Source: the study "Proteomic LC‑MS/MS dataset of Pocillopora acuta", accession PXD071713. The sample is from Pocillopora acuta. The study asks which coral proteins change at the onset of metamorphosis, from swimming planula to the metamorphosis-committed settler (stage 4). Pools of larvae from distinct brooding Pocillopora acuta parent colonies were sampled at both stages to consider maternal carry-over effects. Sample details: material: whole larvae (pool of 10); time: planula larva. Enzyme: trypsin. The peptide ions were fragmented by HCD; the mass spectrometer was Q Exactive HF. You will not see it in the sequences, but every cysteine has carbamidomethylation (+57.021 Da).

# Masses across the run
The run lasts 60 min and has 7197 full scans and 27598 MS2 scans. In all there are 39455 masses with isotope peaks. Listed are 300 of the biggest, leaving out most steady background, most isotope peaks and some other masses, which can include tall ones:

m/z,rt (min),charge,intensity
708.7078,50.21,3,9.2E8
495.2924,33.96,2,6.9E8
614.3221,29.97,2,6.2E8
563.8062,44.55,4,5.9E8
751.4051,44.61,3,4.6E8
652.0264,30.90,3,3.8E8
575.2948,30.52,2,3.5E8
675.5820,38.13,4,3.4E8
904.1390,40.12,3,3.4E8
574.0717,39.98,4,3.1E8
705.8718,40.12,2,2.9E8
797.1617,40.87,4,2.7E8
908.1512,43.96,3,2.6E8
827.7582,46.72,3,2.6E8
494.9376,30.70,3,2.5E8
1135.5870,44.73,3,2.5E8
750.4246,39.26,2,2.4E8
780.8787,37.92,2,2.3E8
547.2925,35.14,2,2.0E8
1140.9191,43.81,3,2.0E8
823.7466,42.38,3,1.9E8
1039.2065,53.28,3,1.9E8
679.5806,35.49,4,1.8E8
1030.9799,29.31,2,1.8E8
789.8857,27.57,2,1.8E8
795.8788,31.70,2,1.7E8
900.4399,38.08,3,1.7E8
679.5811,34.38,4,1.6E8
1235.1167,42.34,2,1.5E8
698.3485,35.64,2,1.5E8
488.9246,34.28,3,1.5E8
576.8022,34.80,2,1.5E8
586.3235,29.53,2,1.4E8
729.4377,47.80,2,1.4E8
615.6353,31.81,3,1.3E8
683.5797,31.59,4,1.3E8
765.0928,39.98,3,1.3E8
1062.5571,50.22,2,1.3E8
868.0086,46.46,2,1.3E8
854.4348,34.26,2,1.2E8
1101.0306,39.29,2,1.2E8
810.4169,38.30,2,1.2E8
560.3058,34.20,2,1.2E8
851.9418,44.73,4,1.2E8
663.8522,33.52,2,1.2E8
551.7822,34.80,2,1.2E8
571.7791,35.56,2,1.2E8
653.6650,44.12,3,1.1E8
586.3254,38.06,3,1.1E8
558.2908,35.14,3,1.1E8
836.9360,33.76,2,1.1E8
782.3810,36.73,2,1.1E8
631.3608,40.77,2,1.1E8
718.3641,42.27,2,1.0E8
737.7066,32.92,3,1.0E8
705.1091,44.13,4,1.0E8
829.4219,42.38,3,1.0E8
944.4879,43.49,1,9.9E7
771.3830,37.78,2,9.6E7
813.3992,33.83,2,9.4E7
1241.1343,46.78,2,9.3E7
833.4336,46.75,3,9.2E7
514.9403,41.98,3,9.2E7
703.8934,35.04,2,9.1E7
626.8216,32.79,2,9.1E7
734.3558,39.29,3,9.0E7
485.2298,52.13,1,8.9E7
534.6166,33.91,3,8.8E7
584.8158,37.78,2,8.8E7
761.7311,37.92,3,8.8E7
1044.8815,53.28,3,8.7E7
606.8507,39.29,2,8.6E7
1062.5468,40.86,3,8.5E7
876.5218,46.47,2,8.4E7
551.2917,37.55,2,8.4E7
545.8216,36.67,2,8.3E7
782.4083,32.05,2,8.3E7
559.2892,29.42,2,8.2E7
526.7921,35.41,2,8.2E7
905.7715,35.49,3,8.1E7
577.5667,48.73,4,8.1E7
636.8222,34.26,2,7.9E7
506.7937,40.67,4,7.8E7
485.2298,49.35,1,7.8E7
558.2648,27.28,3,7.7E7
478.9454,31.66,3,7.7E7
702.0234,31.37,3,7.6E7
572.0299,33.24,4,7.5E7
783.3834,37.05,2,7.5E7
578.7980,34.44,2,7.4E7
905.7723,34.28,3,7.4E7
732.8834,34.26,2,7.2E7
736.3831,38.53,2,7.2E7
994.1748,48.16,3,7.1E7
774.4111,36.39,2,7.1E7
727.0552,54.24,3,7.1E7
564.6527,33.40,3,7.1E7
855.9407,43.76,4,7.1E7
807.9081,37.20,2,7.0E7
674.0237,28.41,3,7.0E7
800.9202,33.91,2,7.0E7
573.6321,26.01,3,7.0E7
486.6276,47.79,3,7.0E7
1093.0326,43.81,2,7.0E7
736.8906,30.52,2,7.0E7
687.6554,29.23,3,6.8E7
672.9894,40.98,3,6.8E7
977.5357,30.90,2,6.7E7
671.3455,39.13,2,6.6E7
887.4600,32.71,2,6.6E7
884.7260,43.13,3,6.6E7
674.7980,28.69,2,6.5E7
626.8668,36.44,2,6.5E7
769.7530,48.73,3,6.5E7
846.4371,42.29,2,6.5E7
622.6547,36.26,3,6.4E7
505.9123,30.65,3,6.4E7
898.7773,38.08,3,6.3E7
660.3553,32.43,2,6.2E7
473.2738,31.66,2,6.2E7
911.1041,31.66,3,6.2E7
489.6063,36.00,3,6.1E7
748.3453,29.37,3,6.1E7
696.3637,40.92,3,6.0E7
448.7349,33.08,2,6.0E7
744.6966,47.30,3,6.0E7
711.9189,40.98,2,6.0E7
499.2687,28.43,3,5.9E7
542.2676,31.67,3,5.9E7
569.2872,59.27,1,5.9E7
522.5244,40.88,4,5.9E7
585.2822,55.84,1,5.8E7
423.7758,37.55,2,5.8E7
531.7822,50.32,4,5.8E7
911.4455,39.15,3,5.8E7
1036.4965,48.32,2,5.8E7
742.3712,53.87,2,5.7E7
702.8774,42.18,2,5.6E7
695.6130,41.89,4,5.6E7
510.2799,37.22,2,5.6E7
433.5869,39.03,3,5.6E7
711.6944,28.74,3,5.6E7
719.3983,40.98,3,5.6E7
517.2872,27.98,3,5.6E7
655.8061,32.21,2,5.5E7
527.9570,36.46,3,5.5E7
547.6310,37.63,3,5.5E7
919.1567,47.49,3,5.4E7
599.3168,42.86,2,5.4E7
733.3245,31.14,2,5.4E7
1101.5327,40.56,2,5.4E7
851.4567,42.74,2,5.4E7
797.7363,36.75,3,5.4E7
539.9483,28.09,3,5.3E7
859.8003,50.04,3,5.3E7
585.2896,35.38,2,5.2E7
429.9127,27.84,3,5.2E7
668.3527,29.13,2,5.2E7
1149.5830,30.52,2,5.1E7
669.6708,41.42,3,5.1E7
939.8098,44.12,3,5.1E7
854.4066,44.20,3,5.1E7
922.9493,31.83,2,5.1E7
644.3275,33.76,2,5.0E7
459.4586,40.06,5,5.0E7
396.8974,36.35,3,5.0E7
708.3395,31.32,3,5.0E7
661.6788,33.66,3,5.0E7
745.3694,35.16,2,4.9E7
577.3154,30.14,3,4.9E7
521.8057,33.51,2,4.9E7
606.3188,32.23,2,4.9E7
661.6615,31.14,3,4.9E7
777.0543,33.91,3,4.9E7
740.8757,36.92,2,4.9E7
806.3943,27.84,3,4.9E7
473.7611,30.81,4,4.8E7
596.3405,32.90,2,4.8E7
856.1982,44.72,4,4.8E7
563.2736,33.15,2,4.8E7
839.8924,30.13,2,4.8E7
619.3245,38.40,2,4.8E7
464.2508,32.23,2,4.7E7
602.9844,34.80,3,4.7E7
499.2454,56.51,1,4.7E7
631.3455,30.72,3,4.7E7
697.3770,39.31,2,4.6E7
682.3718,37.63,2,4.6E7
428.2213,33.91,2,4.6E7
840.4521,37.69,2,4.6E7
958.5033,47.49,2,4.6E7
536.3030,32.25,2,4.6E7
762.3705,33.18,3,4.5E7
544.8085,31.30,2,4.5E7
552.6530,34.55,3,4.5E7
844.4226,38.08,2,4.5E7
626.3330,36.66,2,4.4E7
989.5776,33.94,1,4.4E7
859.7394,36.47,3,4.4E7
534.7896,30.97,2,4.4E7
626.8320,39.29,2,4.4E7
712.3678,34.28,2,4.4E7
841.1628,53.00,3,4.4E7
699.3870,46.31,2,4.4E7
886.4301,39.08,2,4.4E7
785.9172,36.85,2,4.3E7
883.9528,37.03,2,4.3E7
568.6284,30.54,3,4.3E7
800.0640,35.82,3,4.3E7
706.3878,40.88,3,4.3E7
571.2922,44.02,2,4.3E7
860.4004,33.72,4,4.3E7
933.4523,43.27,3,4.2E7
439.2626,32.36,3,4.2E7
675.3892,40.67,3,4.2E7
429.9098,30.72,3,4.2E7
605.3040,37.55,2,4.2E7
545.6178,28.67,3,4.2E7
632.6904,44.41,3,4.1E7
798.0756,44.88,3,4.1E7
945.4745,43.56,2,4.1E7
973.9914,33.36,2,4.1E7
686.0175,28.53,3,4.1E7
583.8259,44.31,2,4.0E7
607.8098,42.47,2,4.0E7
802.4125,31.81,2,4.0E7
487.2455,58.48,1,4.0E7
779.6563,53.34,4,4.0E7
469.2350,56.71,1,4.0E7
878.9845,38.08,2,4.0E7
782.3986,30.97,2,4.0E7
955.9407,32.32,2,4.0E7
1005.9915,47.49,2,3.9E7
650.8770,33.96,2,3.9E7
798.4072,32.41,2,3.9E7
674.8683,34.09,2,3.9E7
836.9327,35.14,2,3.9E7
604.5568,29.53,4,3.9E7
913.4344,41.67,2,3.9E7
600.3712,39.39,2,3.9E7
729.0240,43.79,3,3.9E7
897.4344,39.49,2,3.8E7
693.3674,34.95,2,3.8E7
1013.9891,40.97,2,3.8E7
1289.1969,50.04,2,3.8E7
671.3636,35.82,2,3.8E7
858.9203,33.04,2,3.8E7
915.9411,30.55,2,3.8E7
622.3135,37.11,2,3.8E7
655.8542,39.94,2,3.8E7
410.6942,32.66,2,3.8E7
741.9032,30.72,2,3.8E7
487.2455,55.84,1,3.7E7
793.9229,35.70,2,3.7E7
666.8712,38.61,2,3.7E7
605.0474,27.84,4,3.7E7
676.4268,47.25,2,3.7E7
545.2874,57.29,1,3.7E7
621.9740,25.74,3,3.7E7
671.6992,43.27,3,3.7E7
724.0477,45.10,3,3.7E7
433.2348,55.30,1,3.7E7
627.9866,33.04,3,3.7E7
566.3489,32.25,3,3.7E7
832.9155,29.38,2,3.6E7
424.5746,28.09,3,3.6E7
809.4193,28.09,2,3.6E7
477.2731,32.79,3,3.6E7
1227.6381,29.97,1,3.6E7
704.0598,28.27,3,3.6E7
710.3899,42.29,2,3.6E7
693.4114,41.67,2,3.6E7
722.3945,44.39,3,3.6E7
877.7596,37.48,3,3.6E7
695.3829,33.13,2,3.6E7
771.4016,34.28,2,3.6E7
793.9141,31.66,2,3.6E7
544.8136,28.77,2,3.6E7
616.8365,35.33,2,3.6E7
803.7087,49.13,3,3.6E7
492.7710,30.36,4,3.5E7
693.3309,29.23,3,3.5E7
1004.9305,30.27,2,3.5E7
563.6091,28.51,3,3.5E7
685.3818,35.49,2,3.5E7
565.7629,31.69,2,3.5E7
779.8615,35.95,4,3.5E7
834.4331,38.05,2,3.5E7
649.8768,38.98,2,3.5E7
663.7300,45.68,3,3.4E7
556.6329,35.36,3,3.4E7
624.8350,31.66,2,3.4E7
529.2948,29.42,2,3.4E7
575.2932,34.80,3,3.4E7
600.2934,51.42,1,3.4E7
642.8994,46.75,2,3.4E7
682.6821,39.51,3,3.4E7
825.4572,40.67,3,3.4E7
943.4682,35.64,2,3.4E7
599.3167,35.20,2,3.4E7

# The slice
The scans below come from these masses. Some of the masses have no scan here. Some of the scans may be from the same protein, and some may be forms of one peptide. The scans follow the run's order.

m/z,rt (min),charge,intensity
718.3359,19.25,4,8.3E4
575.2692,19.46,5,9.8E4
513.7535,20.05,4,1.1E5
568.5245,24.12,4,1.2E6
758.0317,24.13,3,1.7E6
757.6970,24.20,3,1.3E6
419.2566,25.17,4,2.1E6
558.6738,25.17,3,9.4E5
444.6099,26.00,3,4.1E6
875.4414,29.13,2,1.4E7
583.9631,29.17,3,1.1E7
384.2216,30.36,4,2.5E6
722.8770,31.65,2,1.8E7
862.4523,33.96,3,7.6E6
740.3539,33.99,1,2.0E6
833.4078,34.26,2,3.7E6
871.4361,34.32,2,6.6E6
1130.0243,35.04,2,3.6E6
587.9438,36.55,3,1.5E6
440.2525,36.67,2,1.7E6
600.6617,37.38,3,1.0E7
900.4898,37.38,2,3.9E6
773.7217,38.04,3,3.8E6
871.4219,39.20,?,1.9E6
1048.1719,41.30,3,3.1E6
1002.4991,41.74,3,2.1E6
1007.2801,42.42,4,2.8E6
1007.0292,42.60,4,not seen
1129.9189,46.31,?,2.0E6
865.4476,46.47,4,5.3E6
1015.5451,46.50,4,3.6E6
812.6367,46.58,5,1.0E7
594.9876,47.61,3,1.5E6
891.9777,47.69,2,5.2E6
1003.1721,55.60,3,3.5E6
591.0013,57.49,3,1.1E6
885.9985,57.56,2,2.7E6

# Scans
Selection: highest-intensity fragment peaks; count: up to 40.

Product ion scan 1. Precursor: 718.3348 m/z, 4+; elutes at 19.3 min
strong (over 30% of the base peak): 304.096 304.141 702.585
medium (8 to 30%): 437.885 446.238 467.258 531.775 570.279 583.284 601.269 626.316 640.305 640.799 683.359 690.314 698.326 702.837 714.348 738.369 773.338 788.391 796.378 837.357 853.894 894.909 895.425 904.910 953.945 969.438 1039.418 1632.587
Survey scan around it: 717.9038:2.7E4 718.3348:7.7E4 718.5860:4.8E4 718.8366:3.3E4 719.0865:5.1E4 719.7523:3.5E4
Peptide candidates:
1. FRHELIHEGCPVDDTVKM[Oxidation]EDSPSR | 0.90
From: ZP domain-containing protein (pdam_00020594, A0A3M6TQ99, Pocillopora damicornis)
Identified fragments:
446.238	y4
690.314	y6 +ED
837.357	y7 +M[Oxidation]
583.284	y10++ +TVK
640.799	y11++ +D
796.378	y14++ +PVD
904.910	y16++ +GC
969.438	y17++ +E
570.279	b4
683.359	b5 +L
467.258	b7++ +IH
531.775	b8++ +E
640.305	b10++ +GC
738.369	b12++ +PV
894.909	b15-H2O++
895.425	b15-NH3++

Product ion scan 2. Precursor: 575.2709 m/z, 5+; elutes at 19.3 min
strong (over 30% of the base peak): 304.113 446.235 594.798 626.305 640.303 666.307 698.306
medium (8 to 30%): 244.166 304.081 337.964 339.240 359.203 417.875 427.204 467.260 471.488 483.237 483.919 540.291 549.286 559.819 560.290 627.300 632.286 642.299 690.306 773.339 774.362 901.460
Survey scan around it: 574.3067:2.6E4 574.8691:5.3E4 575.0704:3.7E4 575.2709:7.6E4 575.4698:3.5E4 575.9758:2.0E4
Peptide candidates:
1. FRHELIHEGCPVDDTVKM[Oxidation]EDSPSR isolated at M+2 | 0.90
From: ZP domain-containing protein (pdam_00020594, A0A3M6TQ99, Pocillopora damicornis)
Identified fragments:
359.203	y3 +PSR
446.235	y4 +S
690.306	y6 +ED
698.306	y12++
467.260	b7++
560.290	b9++ +EG
640.303	b10++ +C
427.204	b10+++
773.339	y7-CH4SO
632.286	y11-NH3++
666.307	y12-CH4SO++
627.300	int PVDDTV

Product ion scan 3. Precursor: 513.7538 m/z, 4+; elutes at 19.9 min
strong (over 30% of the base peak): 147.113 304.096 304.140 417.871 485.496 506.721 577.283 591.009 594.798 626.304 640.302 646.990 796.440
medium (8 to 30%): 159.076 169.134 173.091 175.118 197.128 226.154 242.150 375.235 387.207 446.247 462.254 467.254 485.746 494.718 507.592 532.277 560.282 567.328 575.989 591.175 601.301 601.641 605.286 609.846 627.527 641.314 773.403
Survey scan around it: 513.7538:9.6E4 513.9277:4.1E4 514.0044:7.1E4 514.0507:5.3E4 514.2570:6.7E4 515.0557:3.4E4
Against scan 1, this peptide measures about 818.32 Da lighter. The peaks in common include that scan's b7++ and b10++. Shifted by that mass, divided by the ion's charge: that scan's y14++ to 387.207 (y7++ here).
Peptide candidates:
1. FRHELIHEGCPVDDTVK | 0.90
From: ZP domain-containing protein (pdam_00020594, A0A3M6TQ99, Pocillopora damicornis)
Identified fragments:
147.113	y1 +K
462.254	y4 +DTV
577.283	y5 +D
773.403	y7 +PV
387.207	y7++
796.440	b6
467.254	b7++ +H
560.282	b9++ +EG
640.302	b10++ +C

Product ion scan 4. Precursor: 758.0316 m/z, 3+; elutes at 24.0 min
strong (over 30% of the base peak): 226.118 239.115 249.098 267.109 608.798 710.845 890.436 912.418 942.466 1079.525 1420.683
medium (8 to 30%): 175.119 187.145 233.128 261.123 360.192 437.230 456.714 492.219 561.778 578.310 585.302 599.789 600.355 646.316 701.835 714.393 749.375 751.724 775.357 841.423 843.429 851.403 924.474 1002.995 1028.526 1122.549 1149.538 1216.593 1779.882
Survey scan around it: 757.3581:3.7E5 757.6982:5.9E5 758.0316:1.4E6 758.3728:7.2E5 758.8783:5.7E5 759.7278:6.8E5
Peptide candidates:
1. HEPQPYVPSNPIHENDIER isolated at M+1 | 0.90
From: START domain-containing protein (pdam_00010421, A0A3M6U9X6, Pocillopora damicornis)
Identified fragments:
175.119	y1 +R
646.316	y5
775.357	y6 +E
912.418	y7 +H
456.714	y7++
1122.549	y9 +PI
561.778	y9++
1420.683	y12 +PSN
710.845	y12++
1779.882	y15 +PYV
890.436	y15++
1002.995	y17++ +PQ
267.109	b2 +HE
492.219	b4 +PQ
851.403	b7 +PYV
1149.538	b10 +PSN
701.835	y12-H2O++
249.098	b2-H2O
239.115	a2
226.118	int PQ
233.128	int PY-CO
261.123	int PY
360.192	int PYV
585.302	int PQPYV

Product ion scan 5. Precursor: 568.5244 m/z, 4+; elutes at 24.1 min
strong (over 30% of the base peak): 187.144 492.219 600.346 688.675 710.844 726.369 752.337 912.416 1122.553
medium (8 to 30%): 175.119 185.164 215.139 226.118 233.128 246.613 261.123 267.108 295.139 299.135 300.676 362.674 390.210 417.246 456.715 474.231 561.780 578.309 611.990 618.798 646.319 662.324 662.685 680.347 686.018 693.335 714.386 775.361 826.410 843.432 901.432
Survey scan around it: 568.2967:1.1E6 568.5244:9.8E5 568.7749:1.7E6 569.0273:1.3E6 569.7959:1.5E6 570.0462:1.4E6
Peptide candidates:
1. HEPQPYVPSNPIHENDIER | 0.99
From: START domain-containing protein (pdam_00010421, A0A3M6U9X6, Pocillopora damicornis)
Identified fragments:
175.119	y1 +R
417.246	y3 +IE
646.319	y5 +ND
775.361	y6 +E
912.416	y7 +H
456.715	y7++
1122.553	y9 +PI
561.780	y9++
618.798	y10++ +N
662.324	y11++ +S
710.844	y12++ +P
474.231	y12+++
267.108	b2 +HE
492.219	b4 +PQ
246.613	b4++
295.139	b5++ +P
752.337	b6 +Y
226.118	int PQ
233.128	int PY-CO
261.123	int PY
299.135	int PSN

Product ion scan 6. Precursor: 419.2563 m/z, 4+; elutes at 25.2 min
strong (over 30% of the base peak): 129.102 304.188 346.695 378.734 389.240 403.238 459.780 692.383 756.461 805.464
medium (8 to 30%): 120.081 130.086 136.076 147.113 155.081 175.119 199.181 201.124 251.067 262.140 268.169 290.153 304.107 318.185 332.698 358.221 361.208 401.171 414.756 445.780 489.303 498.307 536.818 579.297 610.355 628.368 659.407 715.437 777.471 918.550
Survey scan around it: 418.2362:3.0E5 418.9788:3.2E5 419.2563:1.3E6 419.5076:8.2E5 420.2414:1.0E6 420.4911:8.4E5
Peptide candidates:
1. ILRDHGIIPGIKVDK | 0.99
From: Fructose-bisphosphate aldolase (pdam_00014194, A0A3M6V532, Pocillopora damicornis)
Identified fragments:
147.113	y1 +K
262.140	y2 +D
361.208	y3 +V
489.303	y4 +K
659.407	y6 +GI
756.461	y7 +P
378.734	y7++
498.307	b4
318.185	b5++ +H
692.383	b6 +G
346.695	b6++
805.464	b7 +I
403.238	b7++
918.550	b8 +I
459.780	b8++
536.818	b10++ +PG
129.102	y1-H2O
130.086	y1-NH3
199.181	a2
777.471	a7
414.756	precursor-H2O++++
155.081	int PG
610.355	int PGIKVD

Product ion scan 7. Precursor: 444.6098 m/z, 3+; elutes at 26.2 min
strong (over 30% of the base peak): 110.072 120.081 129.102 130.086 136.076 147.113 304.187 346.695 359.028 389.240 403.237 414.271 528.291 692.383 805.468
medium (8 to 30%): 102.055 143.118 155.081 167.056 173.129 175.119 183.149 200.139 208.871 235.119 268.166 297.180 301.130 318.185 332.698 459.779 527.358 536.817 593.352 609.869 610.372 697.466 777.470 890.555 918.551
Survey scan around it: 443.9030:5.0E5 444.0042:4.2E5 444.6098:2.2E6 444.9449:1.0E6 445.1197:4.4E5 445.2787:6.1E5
Compared with scan 6, this peptide measures about 342.19 Da lighter. Shared peaks include that scan's b6, b6++, b7, b7++, b8, b8++, b10++ and y1. Shifted by that mass: that scan's y7 to 414.271 (y4 here).
Peptide candidates:
1. ILRDHGIIPGIK | 0.99
From: Fructose-bisphosphate aldolase (pdam_00014194, A0A3M6V532, Pocillopora damicornis)
Identified fragments:
147.113	y1 +K
414.271	y4 +PGI
527.358	y5 +I
697.466	y7 +GI
609.869	y11++
318.185	b5++
692.383	b6 +G
346.695	b6++
805.468	b7 +I
403.237	b7++
918.551	b8 +I
459.779	b8++
536.817	b10++ +PG
593.352	b11++ +I
129.102	y1-H2O
130.086	y1-NH3
777.470	a7
890.555	a8
155.081	int PG
268.166	int IPG
110.072	H immonium
610.372	y11++ isotope

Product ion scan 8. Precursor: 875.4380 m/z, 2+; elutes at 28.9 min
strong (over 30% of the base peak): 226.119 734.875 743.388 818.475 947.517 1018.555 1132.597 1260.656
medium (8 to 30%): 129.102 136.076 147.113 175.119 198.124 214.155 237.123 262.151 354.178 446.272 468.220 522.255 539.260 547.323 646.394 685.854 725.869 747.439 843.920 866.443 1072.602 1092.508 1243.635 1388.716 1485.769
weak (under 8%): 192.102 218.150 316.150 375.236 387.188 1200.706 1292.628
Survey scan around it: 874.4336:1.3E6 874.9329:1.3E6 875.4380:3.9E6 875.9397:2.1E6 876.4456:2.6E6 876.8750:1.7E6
Peptide candidates:
1. YTPQQNAEATVTALSR | 0.99
From: Fructose-bisphosphate aldolase (pdam_00014194, A0A3M6V532, Pocillopora damicornis)
Identified fragments:
175.119	y1 +R
262.151	y2 +S
375.236	y3 +L
446.272	y4 +A
547.323	y5 +T
646.394	y6 +V
747.439	y7 +T
818.475	y8 +A
947.517	y9 +E
1018.555	y10 +A
1132.597	y11 +N
1260.656	y12 +Q
1388.716	y13 +Q
1485.769	y14 +P
743.388	y14++
1243.635	y12-NH3
685.854	y13-H2O++
734.875	y14-NH3++
237.123	a2
866.443	precursor-H2O++
198.124	int PQ-CO
226.119	int PQ
354.178	int PQQ
468.220	int PQQN
539.260	int PQQNA
136.076	Y immonium

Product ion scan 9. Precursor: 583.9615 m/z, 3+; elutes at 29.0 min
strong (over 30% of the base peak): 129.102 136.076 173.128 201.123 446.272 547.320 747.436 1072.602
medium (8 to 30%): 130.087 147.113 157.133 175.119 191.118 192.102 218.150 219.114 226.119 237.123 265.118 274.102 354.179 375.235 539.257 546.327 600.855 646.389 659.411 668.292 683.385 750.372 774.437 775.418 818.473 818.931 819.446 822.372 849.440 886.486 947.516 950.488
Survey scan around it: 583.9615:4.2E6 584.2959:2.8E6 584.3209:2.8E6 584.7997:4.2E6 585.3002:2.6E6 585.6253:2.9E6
Same neutral mass as scan 8, at another charge and at about the same time. The peaks in common include that scan's y1, y3, y4, y5, y6, y7, y8 and y9.
Peptide candidates:
1. YTPQQNAEATVTALSR | 0.99
From: Fructose-bisphosphate aldolase (pdam_00014194, A0A3M6V532, Pocillopora damicornis)
Identified fragments:
175.119	y1 +R
375.235	y3 +LS
446.272	y4 +A
547.320	y5 +T
646.389	y6 +V
747.436	y7 +T
818.473	y8 +A
947.516	y9 +E
265.118	b2 +YT
237.123	a2
354.179	int PQQ
539.257	int PQQNA
136.076	Y immonium
Probable second peptide in the scan: LSDAYKGQLDLSLQAK, 3+, precursor 583.99. Ions: y1 147.113, b2 201.123, y2 218.150, y5 546.327, y6 659.411, y7 774.437, y10 1072.602

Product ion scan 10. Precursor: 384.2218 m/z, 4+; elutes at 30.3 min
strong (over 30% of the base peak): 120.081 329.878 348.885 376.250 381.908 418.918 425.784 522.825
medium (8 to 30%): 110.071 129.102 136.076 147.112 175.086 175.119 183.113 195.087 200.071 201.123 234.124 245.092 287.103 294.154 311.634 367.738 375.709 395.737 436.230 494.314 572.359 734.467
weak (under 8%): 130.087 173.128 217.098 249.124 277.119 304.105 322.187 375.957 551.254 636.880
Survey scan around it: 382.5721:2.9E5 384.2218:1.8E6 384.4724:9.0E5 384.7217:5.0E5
Peptide candidates:
1. NFEVGHVPLRLPR | 0.99
From: Methionine aminopeptidase 2 (PMEA_00017487, A0AAU9X577, Pocillopora meandrina)
Identified fragments:
175.119	y1 +R
376.250	y6++
425.784	y7++ +V
494.314	y8++ +H
329.878	y8+++
522.825	y9++ +G
348.885	y9+++
572.359	y10++ +V
381.908	y10+++
636.880	y11++ +E
734.467	y6-NH3
367.738	y6-NH3++
245.092	b2-NH3
234.124	a2
195.087	int GH
249.124	int FE-CO
277.119	int FE
294.154	int VGH
110.071	H immonium
120.081	F immonium

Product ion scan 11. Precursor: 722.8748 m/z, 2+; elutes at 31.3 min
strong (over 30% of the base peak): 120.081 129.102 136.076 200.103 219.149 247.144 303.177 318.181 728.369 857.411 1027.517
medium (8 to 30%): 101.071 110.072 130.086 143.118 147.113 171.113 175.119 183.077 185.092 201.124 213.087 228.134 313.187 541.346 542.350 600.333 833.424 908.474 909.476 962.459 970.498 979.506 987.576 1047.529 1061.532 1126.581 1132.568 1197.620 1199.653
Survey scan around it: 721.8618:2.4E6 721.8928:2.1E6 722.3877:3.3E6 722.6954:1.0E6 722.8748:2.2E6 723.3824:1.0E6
Peptide candidates:
1. AQIAVECLDALNK | 0.99
From: F-ATPase delta subunit (pdam_00012251, A0A3M6TJ77, Pocillopora damicornis)
Identified fragments:
147.113	y1 +K
833.424	y7
962.459	y8 +E
1061.532	y9 +V
1132.568	y10 +A
200.103	b2 +AQ
313.187	b3 +I
129.102	y1-H2O
130.086	y1-NH3
183.077	b2-NH3
101.071	Q immonium

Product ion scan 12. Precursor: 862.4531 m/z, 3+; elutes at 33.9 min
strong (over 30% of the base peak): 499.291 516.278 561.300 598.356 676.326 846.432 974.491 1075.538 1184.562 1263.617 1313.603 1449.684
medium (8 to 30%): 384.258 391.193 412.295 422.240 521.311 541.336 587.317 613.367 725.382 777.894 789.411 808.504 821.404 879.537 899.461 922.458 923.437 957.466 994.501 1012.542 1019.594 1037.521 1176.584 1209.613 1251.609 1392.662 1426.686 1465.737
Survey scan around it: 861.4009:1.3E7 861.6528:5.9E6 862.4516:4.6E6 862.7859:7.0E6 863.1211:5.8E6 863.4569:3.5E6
Peptide candidates:
1. VDKGVVPLAGTVGESTTQGLDGLSER | 0.99
From: Fructose-bisphosphate aldolase (pdam_00014194, A0A3M6V532, Pocillopora damicornis)
Identified fragments:
391.193	y3 +SER
561.300	y5 +GL
676.326	y6 +D
789.411	y7 +L
846.432	y8 +G
974.491	y9 +Q
1075.538	y10 +T
1176.584	y11 +T
1263.617	y12 +S
1392.662	y13 +E
1449.684	y14 +G
994.501	y20++
499.291	b5
598.356	b6 +V
879.537	b9 +PLA
957.466	y9-NH3
1019.594	b11-H2O
384.258	int KGVV

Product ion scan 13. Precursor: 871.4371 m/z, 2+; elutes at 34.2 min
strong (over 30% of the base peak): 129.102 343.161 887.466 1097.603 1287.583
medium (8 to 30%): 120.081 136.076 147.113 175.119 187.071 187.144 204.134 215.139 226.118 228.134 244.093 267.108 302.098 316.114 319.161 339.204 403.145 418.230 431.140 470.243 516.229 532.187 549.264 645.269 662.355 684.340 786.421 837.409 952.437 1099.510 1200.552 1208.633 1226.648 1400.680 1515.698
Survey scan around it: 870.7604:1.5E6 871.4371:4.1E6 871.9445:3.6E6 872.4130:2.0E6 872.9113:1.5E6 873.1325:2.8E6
Peptide candidates:
1. ITDGEEPLPQIMVDGK | 0.99
From: Asparagine--tRNA ligase, cytoplasmic (PMEA_00010692, A0AAU9VU95, Pocillopora meandrina)
Identified fragments:
147.113	y1 +K
204.134	y2 +G
319.161	y3 +D
418.230	y4 +V
662.355	y6 +IM
887.466	y8 +PQ
1097.603	y10 +PL
1226.648	y11 +E
215.139	b2 +IT
516.229	b5 +DGE
645.269	b6 +E
129.102	y1-H2O
1208.633	y11-H2O
187.144	a2
187.071	int GE
226.118	int PQ
302.098	int DGE
316.114	int GEE
339.204	int LPQ
403.145	int TDGE
431.140	int DGEE
470.243	int PQIM
684.340	int PQIMVD

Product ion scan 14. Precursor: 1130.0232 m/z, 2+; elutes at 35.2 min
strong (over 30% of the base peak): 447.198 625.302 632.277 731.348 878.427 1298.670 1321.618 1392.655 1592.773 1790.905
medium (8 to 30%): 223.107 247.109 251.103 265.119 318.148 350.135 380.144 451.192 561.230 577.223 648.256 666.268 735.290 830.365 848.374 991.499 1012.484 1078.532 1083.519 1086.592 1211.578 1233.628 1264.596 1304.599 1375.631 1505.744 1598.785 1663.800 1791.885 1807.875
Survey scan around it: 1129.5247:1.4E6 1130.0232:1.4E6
Peptide candidates:
1. GEYTGSASIAGGESLFVANHQY isolated at M+1 | 0.99
From: Fructose-bisphosphate aldolase (pdam_00014194, A0A3M6V532, Pocillopora damicornis)
Identified fragments:
447.198	y3 +HQY
632.277	y5 +AN
731.348	y6 +V
991.499	y8 +LF
1078.532	y9 +S
1264.596	y11 +GE
1321.618	y12 +G
1392.655	y13 +A
1505.744	y14 +I
1592.773	y15 +S
1663.800	y16 +A
1807.875	y18 +GS
350.135	b3 +GEY
666.268	b7
1304.599	y12-NH3
1375.631	y13-NH3
577.223	b6-H2O
648.256	b7-H2O
735.290	b8-H2O
848.374	b9-H2O
247.109	int YT-H2O
265.119	int YT

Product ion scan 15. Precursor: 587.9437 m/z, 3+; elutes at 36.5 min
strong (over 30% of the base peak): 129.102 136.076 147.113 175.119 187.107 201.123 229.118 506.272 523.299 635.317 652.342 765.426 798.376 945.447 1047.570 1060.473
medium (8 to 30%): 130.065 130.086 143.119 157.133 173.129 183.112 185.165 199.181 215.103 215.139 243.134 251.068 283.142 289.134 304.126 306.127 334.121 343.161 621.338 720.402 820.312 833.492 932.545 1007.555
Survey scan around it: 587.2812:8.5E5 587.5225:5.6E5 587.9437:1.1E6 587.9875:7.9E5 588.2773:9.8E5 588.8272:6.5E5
Peptide candidates:
1. M[Oxidation]WEYEELLEGYKR | 0.98
From: Asparagine--tRNA ligase, cytoplasmic (PMEA_00010692, A0AAU9VU95, Pocillopora meandrina)
Identified fragments:
175.119	y1 +R
523.299	y4 +GYK
652.342	y5 +E
765.426	y6 +L
1007.555	y8 +EL
334.121	b2 +M[Oxidation]W
506.272	y4-NH3
635.317	y5-NH3
820.312	b6-CH4SO
306.127	a2
136.076	Y immonium

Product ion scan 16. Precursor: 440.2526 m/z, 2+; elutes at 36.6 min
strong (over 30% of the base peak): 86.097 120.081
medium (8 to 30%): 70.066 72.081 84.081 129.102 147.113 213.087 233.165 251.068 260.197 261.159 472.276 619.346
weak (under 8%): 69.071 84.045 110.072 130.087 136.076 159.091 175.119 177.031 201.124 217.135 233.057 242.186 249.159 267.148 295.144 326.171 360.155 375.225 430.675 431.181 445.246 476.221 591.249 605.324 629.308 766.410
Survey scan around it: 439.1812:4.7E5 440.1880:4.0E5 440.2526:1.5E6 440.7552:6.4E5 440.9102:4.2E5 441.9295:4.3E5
Peptide candidates:
1. IFFPDIK | 0.99
From: Uncharacterized protein (pdam_00012790, A0A3M6TIY7, Pocillopora damicornis)
Identified fragments:
147.113	y1 +K
260.197	y2 +I
375.225	y3 +D
472.276	y4 +P
619.346	y5 +F
766.410	y6 +F
261.159	b2 +IF
129.102	y1-H2O
130.087	y1-NH3
242.186	y2-H2O
233.165	a2
213.087	int PD
267.148	int FF-CO
295.144	int FF
326.171	int PDI
360.155	int FPD
70.066	P immonium
84.081	K-NH3 immonium
86.097	L/I immonium
120.081	F immonium

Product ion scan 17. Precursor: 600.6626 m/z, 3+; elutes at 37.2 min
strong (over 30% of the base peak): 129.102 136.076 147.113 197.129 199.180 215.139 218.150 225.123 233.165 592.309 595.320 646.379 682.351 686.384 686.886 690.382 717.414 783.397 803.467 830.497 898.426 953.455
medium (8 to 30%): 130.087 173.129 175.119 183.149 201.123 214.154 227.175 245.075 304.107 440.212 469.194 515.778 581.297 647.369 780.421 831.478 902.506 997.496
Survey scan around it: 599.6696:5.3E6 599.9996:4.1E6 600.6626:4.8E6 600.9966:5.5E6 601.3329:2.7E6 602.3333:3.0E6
Peptide candidates:
1. QLDELKNELASLEVAK | 0.90
From: Large ribosomal subunit protein uL29 (pdam_00005847, A0A3M6U6A8, Pocillopora damicornis)
Identified fragments:
147.113	y1 +K
218.150	y2 +A
646.379	y6
717.414	y7 +A
830.497	y8 +L
129.102	y1-H2O
130.087	y1-NH3
201.123	y2-NH3
225.123	b2-NH3
469.194	b4-NH3
581.297	b5-H2O
953.455	b8-NH3
214.154	a2

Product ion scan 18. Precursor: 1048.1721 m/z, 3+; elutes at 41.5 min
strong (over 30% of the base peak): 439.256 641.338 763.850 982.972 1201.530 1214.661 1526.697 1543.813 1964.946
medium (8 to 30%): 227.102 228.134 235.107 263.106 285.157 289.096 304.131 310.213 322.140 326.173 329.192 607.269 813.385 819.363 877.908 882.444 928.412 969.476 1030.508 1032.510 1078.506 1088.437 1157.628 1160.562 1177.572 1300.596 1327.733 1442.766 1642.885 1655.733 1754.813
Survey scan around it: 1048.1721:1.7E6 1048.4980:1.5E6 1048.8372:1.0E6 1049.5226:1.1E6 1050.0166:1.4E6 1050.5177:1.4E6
Peptide candidates:
1. YASICQANGLVPIVEPEVLCDGDHSLER isolated at M+1 | 0.90
From: Fructose-bisphosphate aldolase (pdam_00014194, A0A3M6V532, Pocillopora damicornis)
Identified fragments:
641.338	y5
813.385	y7 +GD
928.412	y8 +D
1088.437	y9 +C
1201.530	y10 +L
1300.596	y11 +V
1526.697	y13 +PE
763.850	y13++
1655.733	y14 +E
1754.813	y15 +V
877.908	y15++
1964.946	y17 +PI
982.972	y17++
1032.510	y18++ +V
235.107	b2 +YA
322.140	b3 +S
1078.506	b10
1177.572	b11 +V
819.363	y14-H2O++
304.131	b3-H2O
227.102	int EP
285.157	int NGL
289.096	int CQ
310.213	int LVP
326.173	int VEP
439.256	int PIVE

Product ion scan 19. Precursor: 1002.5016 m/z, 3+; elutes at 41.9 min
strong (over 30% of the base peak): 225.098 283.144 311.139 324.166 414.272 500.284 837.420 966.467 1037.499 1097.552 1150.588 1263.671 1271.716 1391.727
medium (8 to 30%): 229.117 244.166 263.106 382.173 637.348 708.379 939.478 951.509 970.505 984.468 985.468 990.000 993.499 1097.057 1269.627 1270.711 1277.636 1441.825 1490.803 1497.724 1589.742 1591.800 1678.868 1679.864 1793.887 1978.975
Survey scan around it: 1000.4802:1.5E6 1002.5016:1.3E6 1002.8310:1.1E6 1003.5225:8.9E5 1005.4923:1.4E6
Peptide candidates:
1. YFASSGTVTINADSTVQILAEEAHPIDR | 0.99
From: F-ATPase delta subunit (pdam_00012251, A0A3M6TJ77, Pocillopora damicornis)
Identified fragments:
500.284	y4
637.348	y5 +H
708.379	y6 +A
837.420	y7 +E
966.467	y8 +E
1037.499	y9 +A
1150.588	y10 +L
1263.671	y11 +I
1391.727	y12 +Q
1490.803	y13 +V
1678.868	y15 +ST
1793.887	y16 +D
1978.975	y18 +NA
990.000	y18++
1097.057	y20++ +TI
311.139	b2 +YF
382.173	b3 +A
283.144	a2
229.117	int ID
1097.552	y20++ isotope
1679.864	y15 isotope

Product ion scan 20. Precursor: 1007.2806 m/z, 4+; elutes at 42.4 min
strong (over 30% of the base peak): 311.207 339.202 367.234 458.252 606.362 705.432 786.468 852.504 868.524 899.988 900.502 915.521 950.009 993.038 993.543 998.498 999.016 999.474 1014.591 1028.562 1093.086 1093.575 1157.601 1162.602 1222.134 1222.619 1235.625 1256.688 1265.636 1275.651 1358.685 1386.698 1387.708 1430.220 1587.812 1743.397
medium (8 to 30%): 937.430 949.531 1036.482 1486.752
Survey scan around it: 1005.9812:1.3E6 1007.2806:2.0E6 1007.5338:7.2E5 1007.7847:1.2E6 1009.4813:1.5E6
Peptide candidates:
1. TVPAAVPGIVFLSGGQSEEEASVNLNAINQYPGKKPWR isolated at M+2 | 0.90
From: Fructose-bisphosphate aldolase (pdam_00014194, A0A3M6V532, Pocillopora damicornis)
Identified fragments:
458.252	y3 +PWR
868.524	y7
899.988	y15++
949.531	y16++ +V
993.038	y17++ +S
1028.562	y18++ +A
1093.086	y19++ +E
1157.601	y20++ +E
1222.134	y21++ +E
1265.636	y22++ +S
1386.698	y25++ +GGQ
1430.220	y26++ +S
1486.752	y27++ +L
1743.397	y32++
1162.602	y32+++
339.202	int VPAA
367.234	int VPGI
993.543	y17++ isotope

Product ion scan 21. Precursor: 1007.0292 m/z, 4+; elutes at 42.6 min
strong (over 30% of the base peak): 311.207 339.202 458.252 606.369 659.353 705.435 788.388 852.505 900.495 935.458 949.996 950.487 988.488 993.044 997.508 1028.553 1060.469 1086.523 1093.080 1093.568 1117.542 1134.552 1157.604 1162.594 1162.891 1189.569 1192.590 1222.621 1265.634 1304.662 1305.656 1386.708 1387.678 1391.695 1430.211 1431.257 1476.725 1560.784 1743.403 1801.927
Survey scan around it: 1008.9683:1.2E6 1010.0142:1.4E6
Peptide candidates:
1. TVPAAVPGIVFLSGGQSEEEASVNLNAINQYPGKKPWR isolated at M+1 | 0.60
From: Fructose-bisphosphate aldolase (pdam_00014194, A0A3M6V532, Pocillopora damicornis), if the peptide is right
Identified fragments:
458.252	y3 +PWR
993.044	y17++
1028.553	y18++ +A
1093.080	y19++ +E
1157.604	y20++ +E
1265.634	y22++ +SE
1386.708	y25++ +GGQ
1430.211	y26++ +S
1743.403	y32++
1162.594	y32+++
339.202	int VPAA

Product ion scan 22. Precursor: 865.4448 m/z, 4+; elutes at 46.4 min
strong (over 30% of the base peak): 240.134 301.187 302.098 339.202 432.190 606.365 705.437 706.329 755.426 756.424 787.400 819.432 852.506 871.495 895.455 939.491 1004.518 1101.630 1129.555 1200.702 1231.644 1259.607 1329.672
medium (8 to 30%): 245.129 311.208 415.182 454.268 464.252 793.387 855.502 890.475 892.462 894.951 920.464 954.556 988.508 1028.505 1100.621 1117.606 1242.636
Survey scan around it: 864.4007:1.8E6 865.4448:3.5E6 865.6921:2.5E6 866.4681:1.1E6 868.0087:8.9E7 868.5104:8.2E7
Peptide candidates:
1. TVPAAVPGIVFLSGGQSEEEASVNLNAINQYPGK isolated at M+2 | 0.50
2. TVPAAVPGIVFLSGGQ[Deamidated]SEEEASVNLNAINQYPGK isolated at M+1 | 0.10
From: Fructose-bisphosphate aldolase (pdam_00014194, A0A3M6V532, Pocillopora damicornis), if the peptide is right
Identified fragments under the best match:
301.187	y3 +PGK
464.252	y4 +Y
819.432	y7 +INQ
890.475	y8 +A
1004.518	y9 +N
1117.606	y10 +L
1231.644	y11 +N
240.134	int PAA
339.202	int VPAA

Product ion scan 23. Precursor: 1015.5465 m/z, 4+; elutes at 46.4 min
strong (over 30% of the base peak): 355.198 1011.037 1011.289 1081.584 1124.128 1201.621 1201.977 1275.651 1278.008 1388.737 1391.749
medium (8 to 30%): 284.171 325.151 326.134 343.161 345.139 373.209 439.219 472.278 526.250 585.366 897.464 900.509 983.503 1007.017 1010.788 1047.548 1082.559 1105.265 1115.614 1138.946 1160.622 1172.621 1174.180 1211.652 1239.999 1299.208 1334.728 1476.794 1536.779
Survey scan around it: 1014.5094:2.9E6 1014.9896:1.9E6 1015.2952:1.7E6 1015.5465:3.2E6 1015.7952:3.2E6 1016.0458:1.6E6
Peptide candidates:
1. QVDLSTTAGSFGILANHVPTLATLRPGLLTVTDEEGVHK isolated at M+1 | 0.85
From: F-ATPase delta subunit (pdam_00012251, A0A3M6TJ77, Pocillopora damicornis)
Identified fragments:
284.171	y2 +HK
1124.128	y21++
1299.208	y24++ +NHV
1334.728	y25++ +A
1081.584	y31+++
1105.265	y32+++ +A
1138.946	y33+++ +T
1172.621	y34+++ +T
1201.621	y35+++ +S
343.161	b3 +QVD
1476.794	y14-H2O
1115.614	y21-NH3++
325.151	b3-H2O
326.134	b3-NH3
439.219	b4-NH3
526.250	b5-NH3
897.464	b18-H2O++
1010.788	precursor-H2O++++
1011.037	precursor-NH3++++
1011.289	precursor-NH3++++ isotope

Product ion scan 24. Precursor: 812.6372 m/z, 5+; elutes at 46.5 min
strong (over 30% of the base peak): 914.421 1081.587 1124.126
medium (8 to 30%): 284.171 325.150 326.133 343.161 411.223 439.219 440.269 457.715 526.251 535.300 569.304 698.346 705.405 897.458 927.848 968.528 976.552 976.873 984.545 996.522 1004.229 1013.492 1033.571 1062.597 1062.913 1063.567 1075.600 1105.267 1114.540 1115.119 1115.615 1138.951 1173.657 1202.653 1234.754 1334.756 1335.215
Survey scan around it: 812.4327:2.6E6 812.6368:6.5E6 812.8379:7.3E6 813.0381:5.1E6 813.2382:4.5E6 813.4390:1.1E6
Peptide candidates:
1. QVDLSTTAGSFGILANHVPTLATLRPGLLTVTDEEGVHK isolated at M+1 | 0.60
2. QVDLSTTAGSFGILAN[Deamidated]HVPTLATLRPGLLTVTDEEGVHK | 0.40
From: F-ATPase delta subunit (pdam_00012251, A0A3M6TJ77, Pocillopora damicornis)
Identified fragments under the best match:
284.171	y2 +HK
569.304	y5 +EGV
698.346	y6 +E
914.421	y8 +TD
457.715	y8++
1013.492	y9 +V
1114.540	y10 +T
968.528	y18++
1075.600	y20++ +TL
1124.126	y21++ +P
1173.657	y22++ +V
927.848	y26+++
984.545	y28+++ +GI
1033.571	y29+++ +F
1081.587	y31+++ +GS
1105.267	y32+++ +A
1138.951	y33+++ +T
343.161	b3 +QVD
1115.119	y21-H2O++
1115.615	y21-NH3++
325.150	b3-H2O
326.133	b3-NH3
439.219	b4-NH3
526.251	b5-NH3
897.458	b18-H2O++
996.522	b20-H2O++

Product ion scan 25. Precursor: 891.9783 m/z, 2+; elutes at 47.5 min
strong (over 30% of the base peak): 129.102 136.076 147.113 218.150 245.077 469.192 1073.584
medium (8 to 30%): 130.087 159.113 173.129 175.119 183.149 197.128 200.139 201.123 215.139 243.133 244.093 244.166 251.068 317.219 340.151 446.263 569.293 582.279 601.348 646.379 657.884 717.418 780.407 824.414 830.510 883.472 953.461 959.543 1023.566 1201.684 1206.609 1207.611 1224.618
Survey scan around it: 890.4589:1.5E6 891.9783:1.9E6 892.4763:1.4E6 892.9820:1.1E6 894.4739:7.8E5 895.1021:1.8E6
Relative to scan 17, the neutral mass is about 17.02 Da lighter. The peaks in common include scan 17's y1, y2, y6, y7 and y8.
Peptide candidates:
1. [Gln->pyro-Glu]-QLDELKNELASLEVAK | 0.99
From: Large ribosomal subunit protein uL29 (pdam_00005847, A0A3M6U6A8, Pocillopora damicornis)
Identified fragments:
147.113	y1 +K
218.150	y2 +A
317.219	y3 +V
446.263	y4 +E
646.379	y6 +SL
717.418	y7 +A
830.510	y8 +L
959.543	y9 +E
1073.584	y10 +N
1201.684	y11 +K
601.348	y11++
657.884	y12++ +L
340.151	b3 +[Gln->pyro-Glu]-QLD
469.192	b4 +E
582.279	b5 +L
824.414	b7 +KN
953.461	b8 +E
569.293	b10++ +LA
1224.618	b11 +S
129.102	y1-H2O
130.087	y1-NH3
200.139	y2-H2O
201.123	y2-NH3
1206.609	b11-H2O
197.128	a2
883.472	precursor-NH3++
215.139	int EL-CO
243.133	int EL
244.093	int NE
245.077	int DE
1207.611	b11-H2O isotope

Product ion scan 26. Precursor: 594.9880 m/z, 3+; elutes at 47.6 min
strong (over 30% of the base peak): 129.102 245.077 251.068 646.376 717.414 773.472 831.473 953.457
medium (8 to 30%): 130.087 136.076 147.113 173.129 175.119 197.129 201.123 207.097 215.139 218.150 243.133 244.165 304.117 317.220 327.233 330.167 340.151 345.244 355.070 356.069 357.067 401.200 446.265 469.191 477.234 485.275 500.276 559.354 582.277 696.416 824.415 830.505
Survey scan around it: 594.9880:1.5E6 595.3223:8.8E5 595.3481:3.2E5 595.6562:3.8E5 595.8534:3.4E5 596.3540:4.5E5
The same neutral mass as scan 25, at another charge and at about the same time. The peaks in common include scan 25's b8, y1, y2, y3, y4, y6, y7 and y8.
Peptide candidates:
1. [Gln->pyro-Glu]-QLDELKNELASLEVAK | 0.99
From: Large ribosomal subunit protein uL29 (pdam_00005847, A0A3M6U6A8, Pocillopora damicornis)
Identified fragments:
147.113	y1 +K
218.150	y2 +A
317.220	y3 +V
446.265	y4 +E
559.354	y5 +L
646.376	y6 +S
717.414	y7 +A
830.505	y8 +L
340.151	b3 +[Gln->pyro-Glu]-QLD
469.191	b4 +E
582.277	b5 +L
824.415	b7 +KN
953.457	b8 +E
477.234	b8++
129.102	y1-H2O
130.087	y1-NH3
201.123	y2-NH3
197.129	a2
215.139	int EL-CO
243.133	int EL
245.077	int DE
330.167	int SLE
485.275	int ELKN

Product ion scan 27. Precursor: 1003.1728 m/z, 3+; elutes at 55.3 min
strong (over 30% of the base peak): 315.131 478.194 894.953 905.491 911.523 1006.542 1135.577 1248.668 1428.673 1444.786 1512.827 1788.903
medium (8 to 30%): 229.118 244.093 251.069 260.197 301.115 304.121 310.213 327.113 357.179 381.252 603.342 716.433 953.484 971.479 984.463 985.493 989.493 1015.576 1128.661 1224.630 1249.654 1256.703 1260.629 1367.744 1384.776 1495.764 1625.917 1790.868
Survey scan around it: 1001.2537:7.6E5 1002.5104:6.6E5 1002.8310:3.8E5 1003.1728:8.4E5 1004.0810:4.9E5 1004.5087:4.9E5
Peptide candidates:
1. DLQGDFLSLLDPSCPVIETPTHYIFK isolated at M+2 | 0.90
From: ZP domain-containing protein (pdam_00020594, A0A3M6TQ99, Pocillopora damicornis)
Identified fragments:
905.491	y7
1006.542	y8 +T
1135.577	y9 +E
1248.668	y10 +I
1444.786	y12 +PV
1788.903	y15 +PSC
894.953	y15++
229.118	b2 +DL
357.179	b3 +Q
989.493	b9
971.479	b9-H2O
301.115	int QGD
310.213	int PVI

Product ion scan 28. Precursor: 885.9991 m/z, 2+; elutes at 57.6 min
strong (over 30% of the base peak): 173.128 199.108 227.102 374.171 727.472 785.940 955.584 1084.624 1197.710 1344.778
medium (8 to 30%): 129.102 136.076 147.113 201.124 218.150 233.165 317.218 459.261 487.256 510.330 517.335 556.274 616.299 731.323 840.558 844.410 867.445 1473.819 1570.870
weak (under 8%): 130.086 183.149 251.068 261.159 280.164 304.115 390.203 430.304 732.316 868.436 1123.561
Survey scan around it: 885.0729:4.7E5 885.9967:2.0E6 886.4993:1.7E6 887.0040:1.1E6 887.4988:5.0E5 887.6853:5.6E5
Peptide candidates:
1. SIPEFLEDLPLSLVAK | 0.99
From: Uncharacterized protein (pdam_00016015, A0A3M6UUW2, Pocillopora damicornis)
Identified fragments:
147.113	y1 +K
218.150	y2 +A
317.218	y3 +V
430.304	y4 +L
517.335	y5 +S
727.472	y7 +PL
840.558	y8 +L
955.584	y9 +D
1084.624	y10 +E
1197.710	y11 +L
1344.778	y12 +F
1473.819	y13 +E
1570.870	y14 +P
785.940	y14++
201.124	b2 +SI
129.102	y1-H2O
130.086	y1-NH3
280.164	b3-H2O
556.274	b5-H2O
1123.561	b10-H2O
173.128	a2
199.108	int PE-CO
227.102	int PE
233.165	int FL-CO
261.159	int FL
374.171	int PEF
390.203	int EFL
487.256	int IPEF
510.330	int PLSLV
616.299	int PEFLE
731.323	int PEFLED

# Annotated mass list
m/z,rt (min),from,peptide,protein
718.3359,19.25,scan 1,FRHELIHEGCPVDDTVKM[Oxidation]EDSPSR,ZP domain-containing protein (A0A3M6TQ99)
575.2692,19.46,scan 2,FRHELIHEGCPVDDTVKM[Oxidation]EDSPSR isolated at M+2,ZP domain-containing protein (A0A3M6TQ99)
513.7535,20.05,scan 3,FRHELIHEGCPVDDTVK,ZP domain-containing protein (A0A3M6TQ99)
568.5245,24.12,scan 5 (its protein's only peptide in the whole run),HEPQPYVPSNPIHENDIER,START domain-containing protein (A0A3M6U9X6) (rests on one peptide)
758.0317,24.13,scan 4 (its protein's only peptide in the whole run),HEPQPYVPSNPIHENDIER isolated at M+1,START domain-containing protein (A0A3M6U9X6) (rests on one peptide)
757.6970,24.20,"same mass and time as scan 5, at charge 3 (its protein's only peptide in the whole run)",HEPQPYVPSNPIHENDIER,START domain-containing protein (A0A3M6U9X6) (rests on one peptide)
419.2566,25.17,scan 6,ILRDHGIIPGIKVDK,Fructose-bisphosphate aldolase (A0A3M6V532)
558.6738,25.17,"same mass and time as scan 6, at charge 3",ILRDHGIIPGIKVDK,Fructose-bisphosphate aldolase (A0A3M6V532)
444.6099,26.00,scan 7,ILRDHGIIPGIK,Fructose-bisphosphate aldolase (A0A3M6V532)
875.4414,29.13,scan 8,YTPQQNAEATVTALSR,Fructose-bisphosphate aldolase (A0A3M6V532)
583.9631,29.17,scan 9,YTPQQNAEATVTALSR,Fructose-bisphosphate aldolase (A0A3M6V532)
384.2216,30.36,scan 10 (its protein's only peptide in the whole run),NFEVGHVPLRLPR,Methionine aminopeptidase 2 (A0AAU9X577) (rests on one peptide)
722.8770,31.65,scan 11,AQIAVECLDALNK,F-ATPase delta subunit (A0A3M6TJ77)
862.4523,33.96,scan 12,VDKGVVPLAGTVGESTTQGLDGLSER,Fructose-bisphosphate aldolase (A0A3M6V532)
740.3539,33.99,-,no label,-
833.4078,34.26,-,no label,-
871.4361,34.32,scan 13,ITDGEEPLPQIMVDGK,"Asparagine--tRNA ligase, cytoplasmic (A0AAU9VU95)"
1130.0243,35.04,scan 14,GEYTGSASIAGGESLFVANHQY isolated at M+1,Fructose-bisphosphate aldolase (A0A3M6V532)
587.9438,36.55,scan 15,M[Oxidation]WEYEELLEGYKR,"Asparagine--tRNA ligase, cytoplasmic (A0AAU9VU95)"
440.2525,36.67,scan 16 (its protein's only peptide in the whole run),IFFPDIK,Uncharacterized protein (A0A3M6TIY7) (rests on one peptide)
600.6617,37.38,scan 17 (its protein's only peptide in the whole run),QLDELKNELASLEVAK,Large ribosomal subunit protein uL29 (A0A3M6U6A8) (rests on one peptide)
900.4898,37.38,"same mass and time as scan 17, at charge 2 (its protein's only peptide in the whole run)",QLDELKNELASLEVAK,Large ribosomal subunit protein uL29 (A0A3M6U6A8) (rests on one peptide)
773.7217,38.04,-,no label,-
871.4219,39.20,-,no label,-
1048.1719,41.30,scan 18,YASICQANGLVPIVEPEVLCDGDHSLER isolated at M+1,Fructose-bisphosphate aldolase (A0A3M6V532)
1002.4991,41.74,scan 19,YFASSGTVTINADSTVQILAEEAHPIDR,F-ATPase delta subunit (A0A3M6TJ77)
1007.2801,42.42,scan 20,TVPAAVPGIVFLSGGQSEEEASVNLNAINQYPGKKPWR isolated at M+2,Fructose-bisphosphate aldolase (A0A3M6V532)
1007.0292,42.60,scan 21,TVPAAVPGIVFLSGGQSEEEASVNLNAINQYPGKKPWR isolated at M+1 (uncertain),"Fructose-bisphosphate aldolase (A0A3M6V532), if the peptide is right"
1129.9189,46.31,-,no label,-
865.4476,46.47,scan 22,TVPAAVPGIVFLSGGQSEEEASVNLNAINQYPGK isolated at M+2 (uncertain),"Fructose-bisphosphate aldolase (A0A3M6V532), if the peptide is right"
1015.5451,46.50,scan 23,QVDLSTTAGSFGILANHVPTLATLRPGLLTVTDEEGVHK isolated at M+1,F-ATPase delta subunit (A0A3M6TJ77)
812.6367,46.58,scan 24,QVDLSTTAGSFGILANHVPTLATLRPGLLTVTDEEGVHK isolated at M+1 (uncertain),F-ATPase delta subunit (A0A3M6TJ77)
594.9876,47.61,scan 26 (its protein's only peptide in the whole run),[Gln->pyro-Glu]-QLDELKNELASLEVAK,Large ribosomal subunit protein uL29 (A0A3M6U6A8) (rests on one peptide)
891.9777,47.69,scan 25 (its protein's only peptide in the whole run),[Gln->pyro-Glu]-QLDELKNELASLEVAK,Large ribosomal subunit protein uL29 (A0A3M6U6A8) (rests on one peptide)
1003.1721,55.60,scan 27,DLQGDFLSLLDPSCPVIETPTHYIFK isolated at M+2,ZP domain-containing protein (A0A3M6TQ99)
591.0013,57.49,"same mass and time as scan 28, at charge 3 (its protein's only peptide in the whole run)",SIPEFLEDLPLSLVAK,Uncharacterized protein (A0A3M6UUW2) (rests on one peptide)
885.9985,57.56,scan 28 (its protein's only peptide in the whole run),SIPEFLEDLPLSLVAK,Uncharacterized protein (A0A3M6UUW2) (rests on one peptide)

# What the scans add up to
- Scans 1, 2, 3 and 27: 3 peptides of ZP domain-containing protein (pdam_00020594, A0A3M6TQ99, Pocillopora damicornis). These scans cover residues 159-184 and 327-350 of its 1156 residues.
- Scans 6, 7, 8, 9, 12, 14, 18 and 20: 7 peptides of Fructose-bisphosphate aldolase (pdam_00014194, A0A3M6V532, Pocillopora damicornis). These scans cover residues 94-131, 171-198, 241-294 and 338-359 of its 359 residues. Scans 21 and 22 may belong here too.
- Scans 11, 19, 23 and 24: 3 peptides of F-ATPase delta subunit (pdam_00012251, A0A3M6TJ77, Pocillopora damicornis). These scans cover residues 51-117 and 146-158 of its 162 residues.
- Scans 13 and 15: 2 peptides of Asparagine--tRNA ligase, cytoplasmic (PMEA_00010692, A0AAU9VU95, Pocillopora meandrina). These scans cover residues 94-109 and 539-551 of its 608 residues.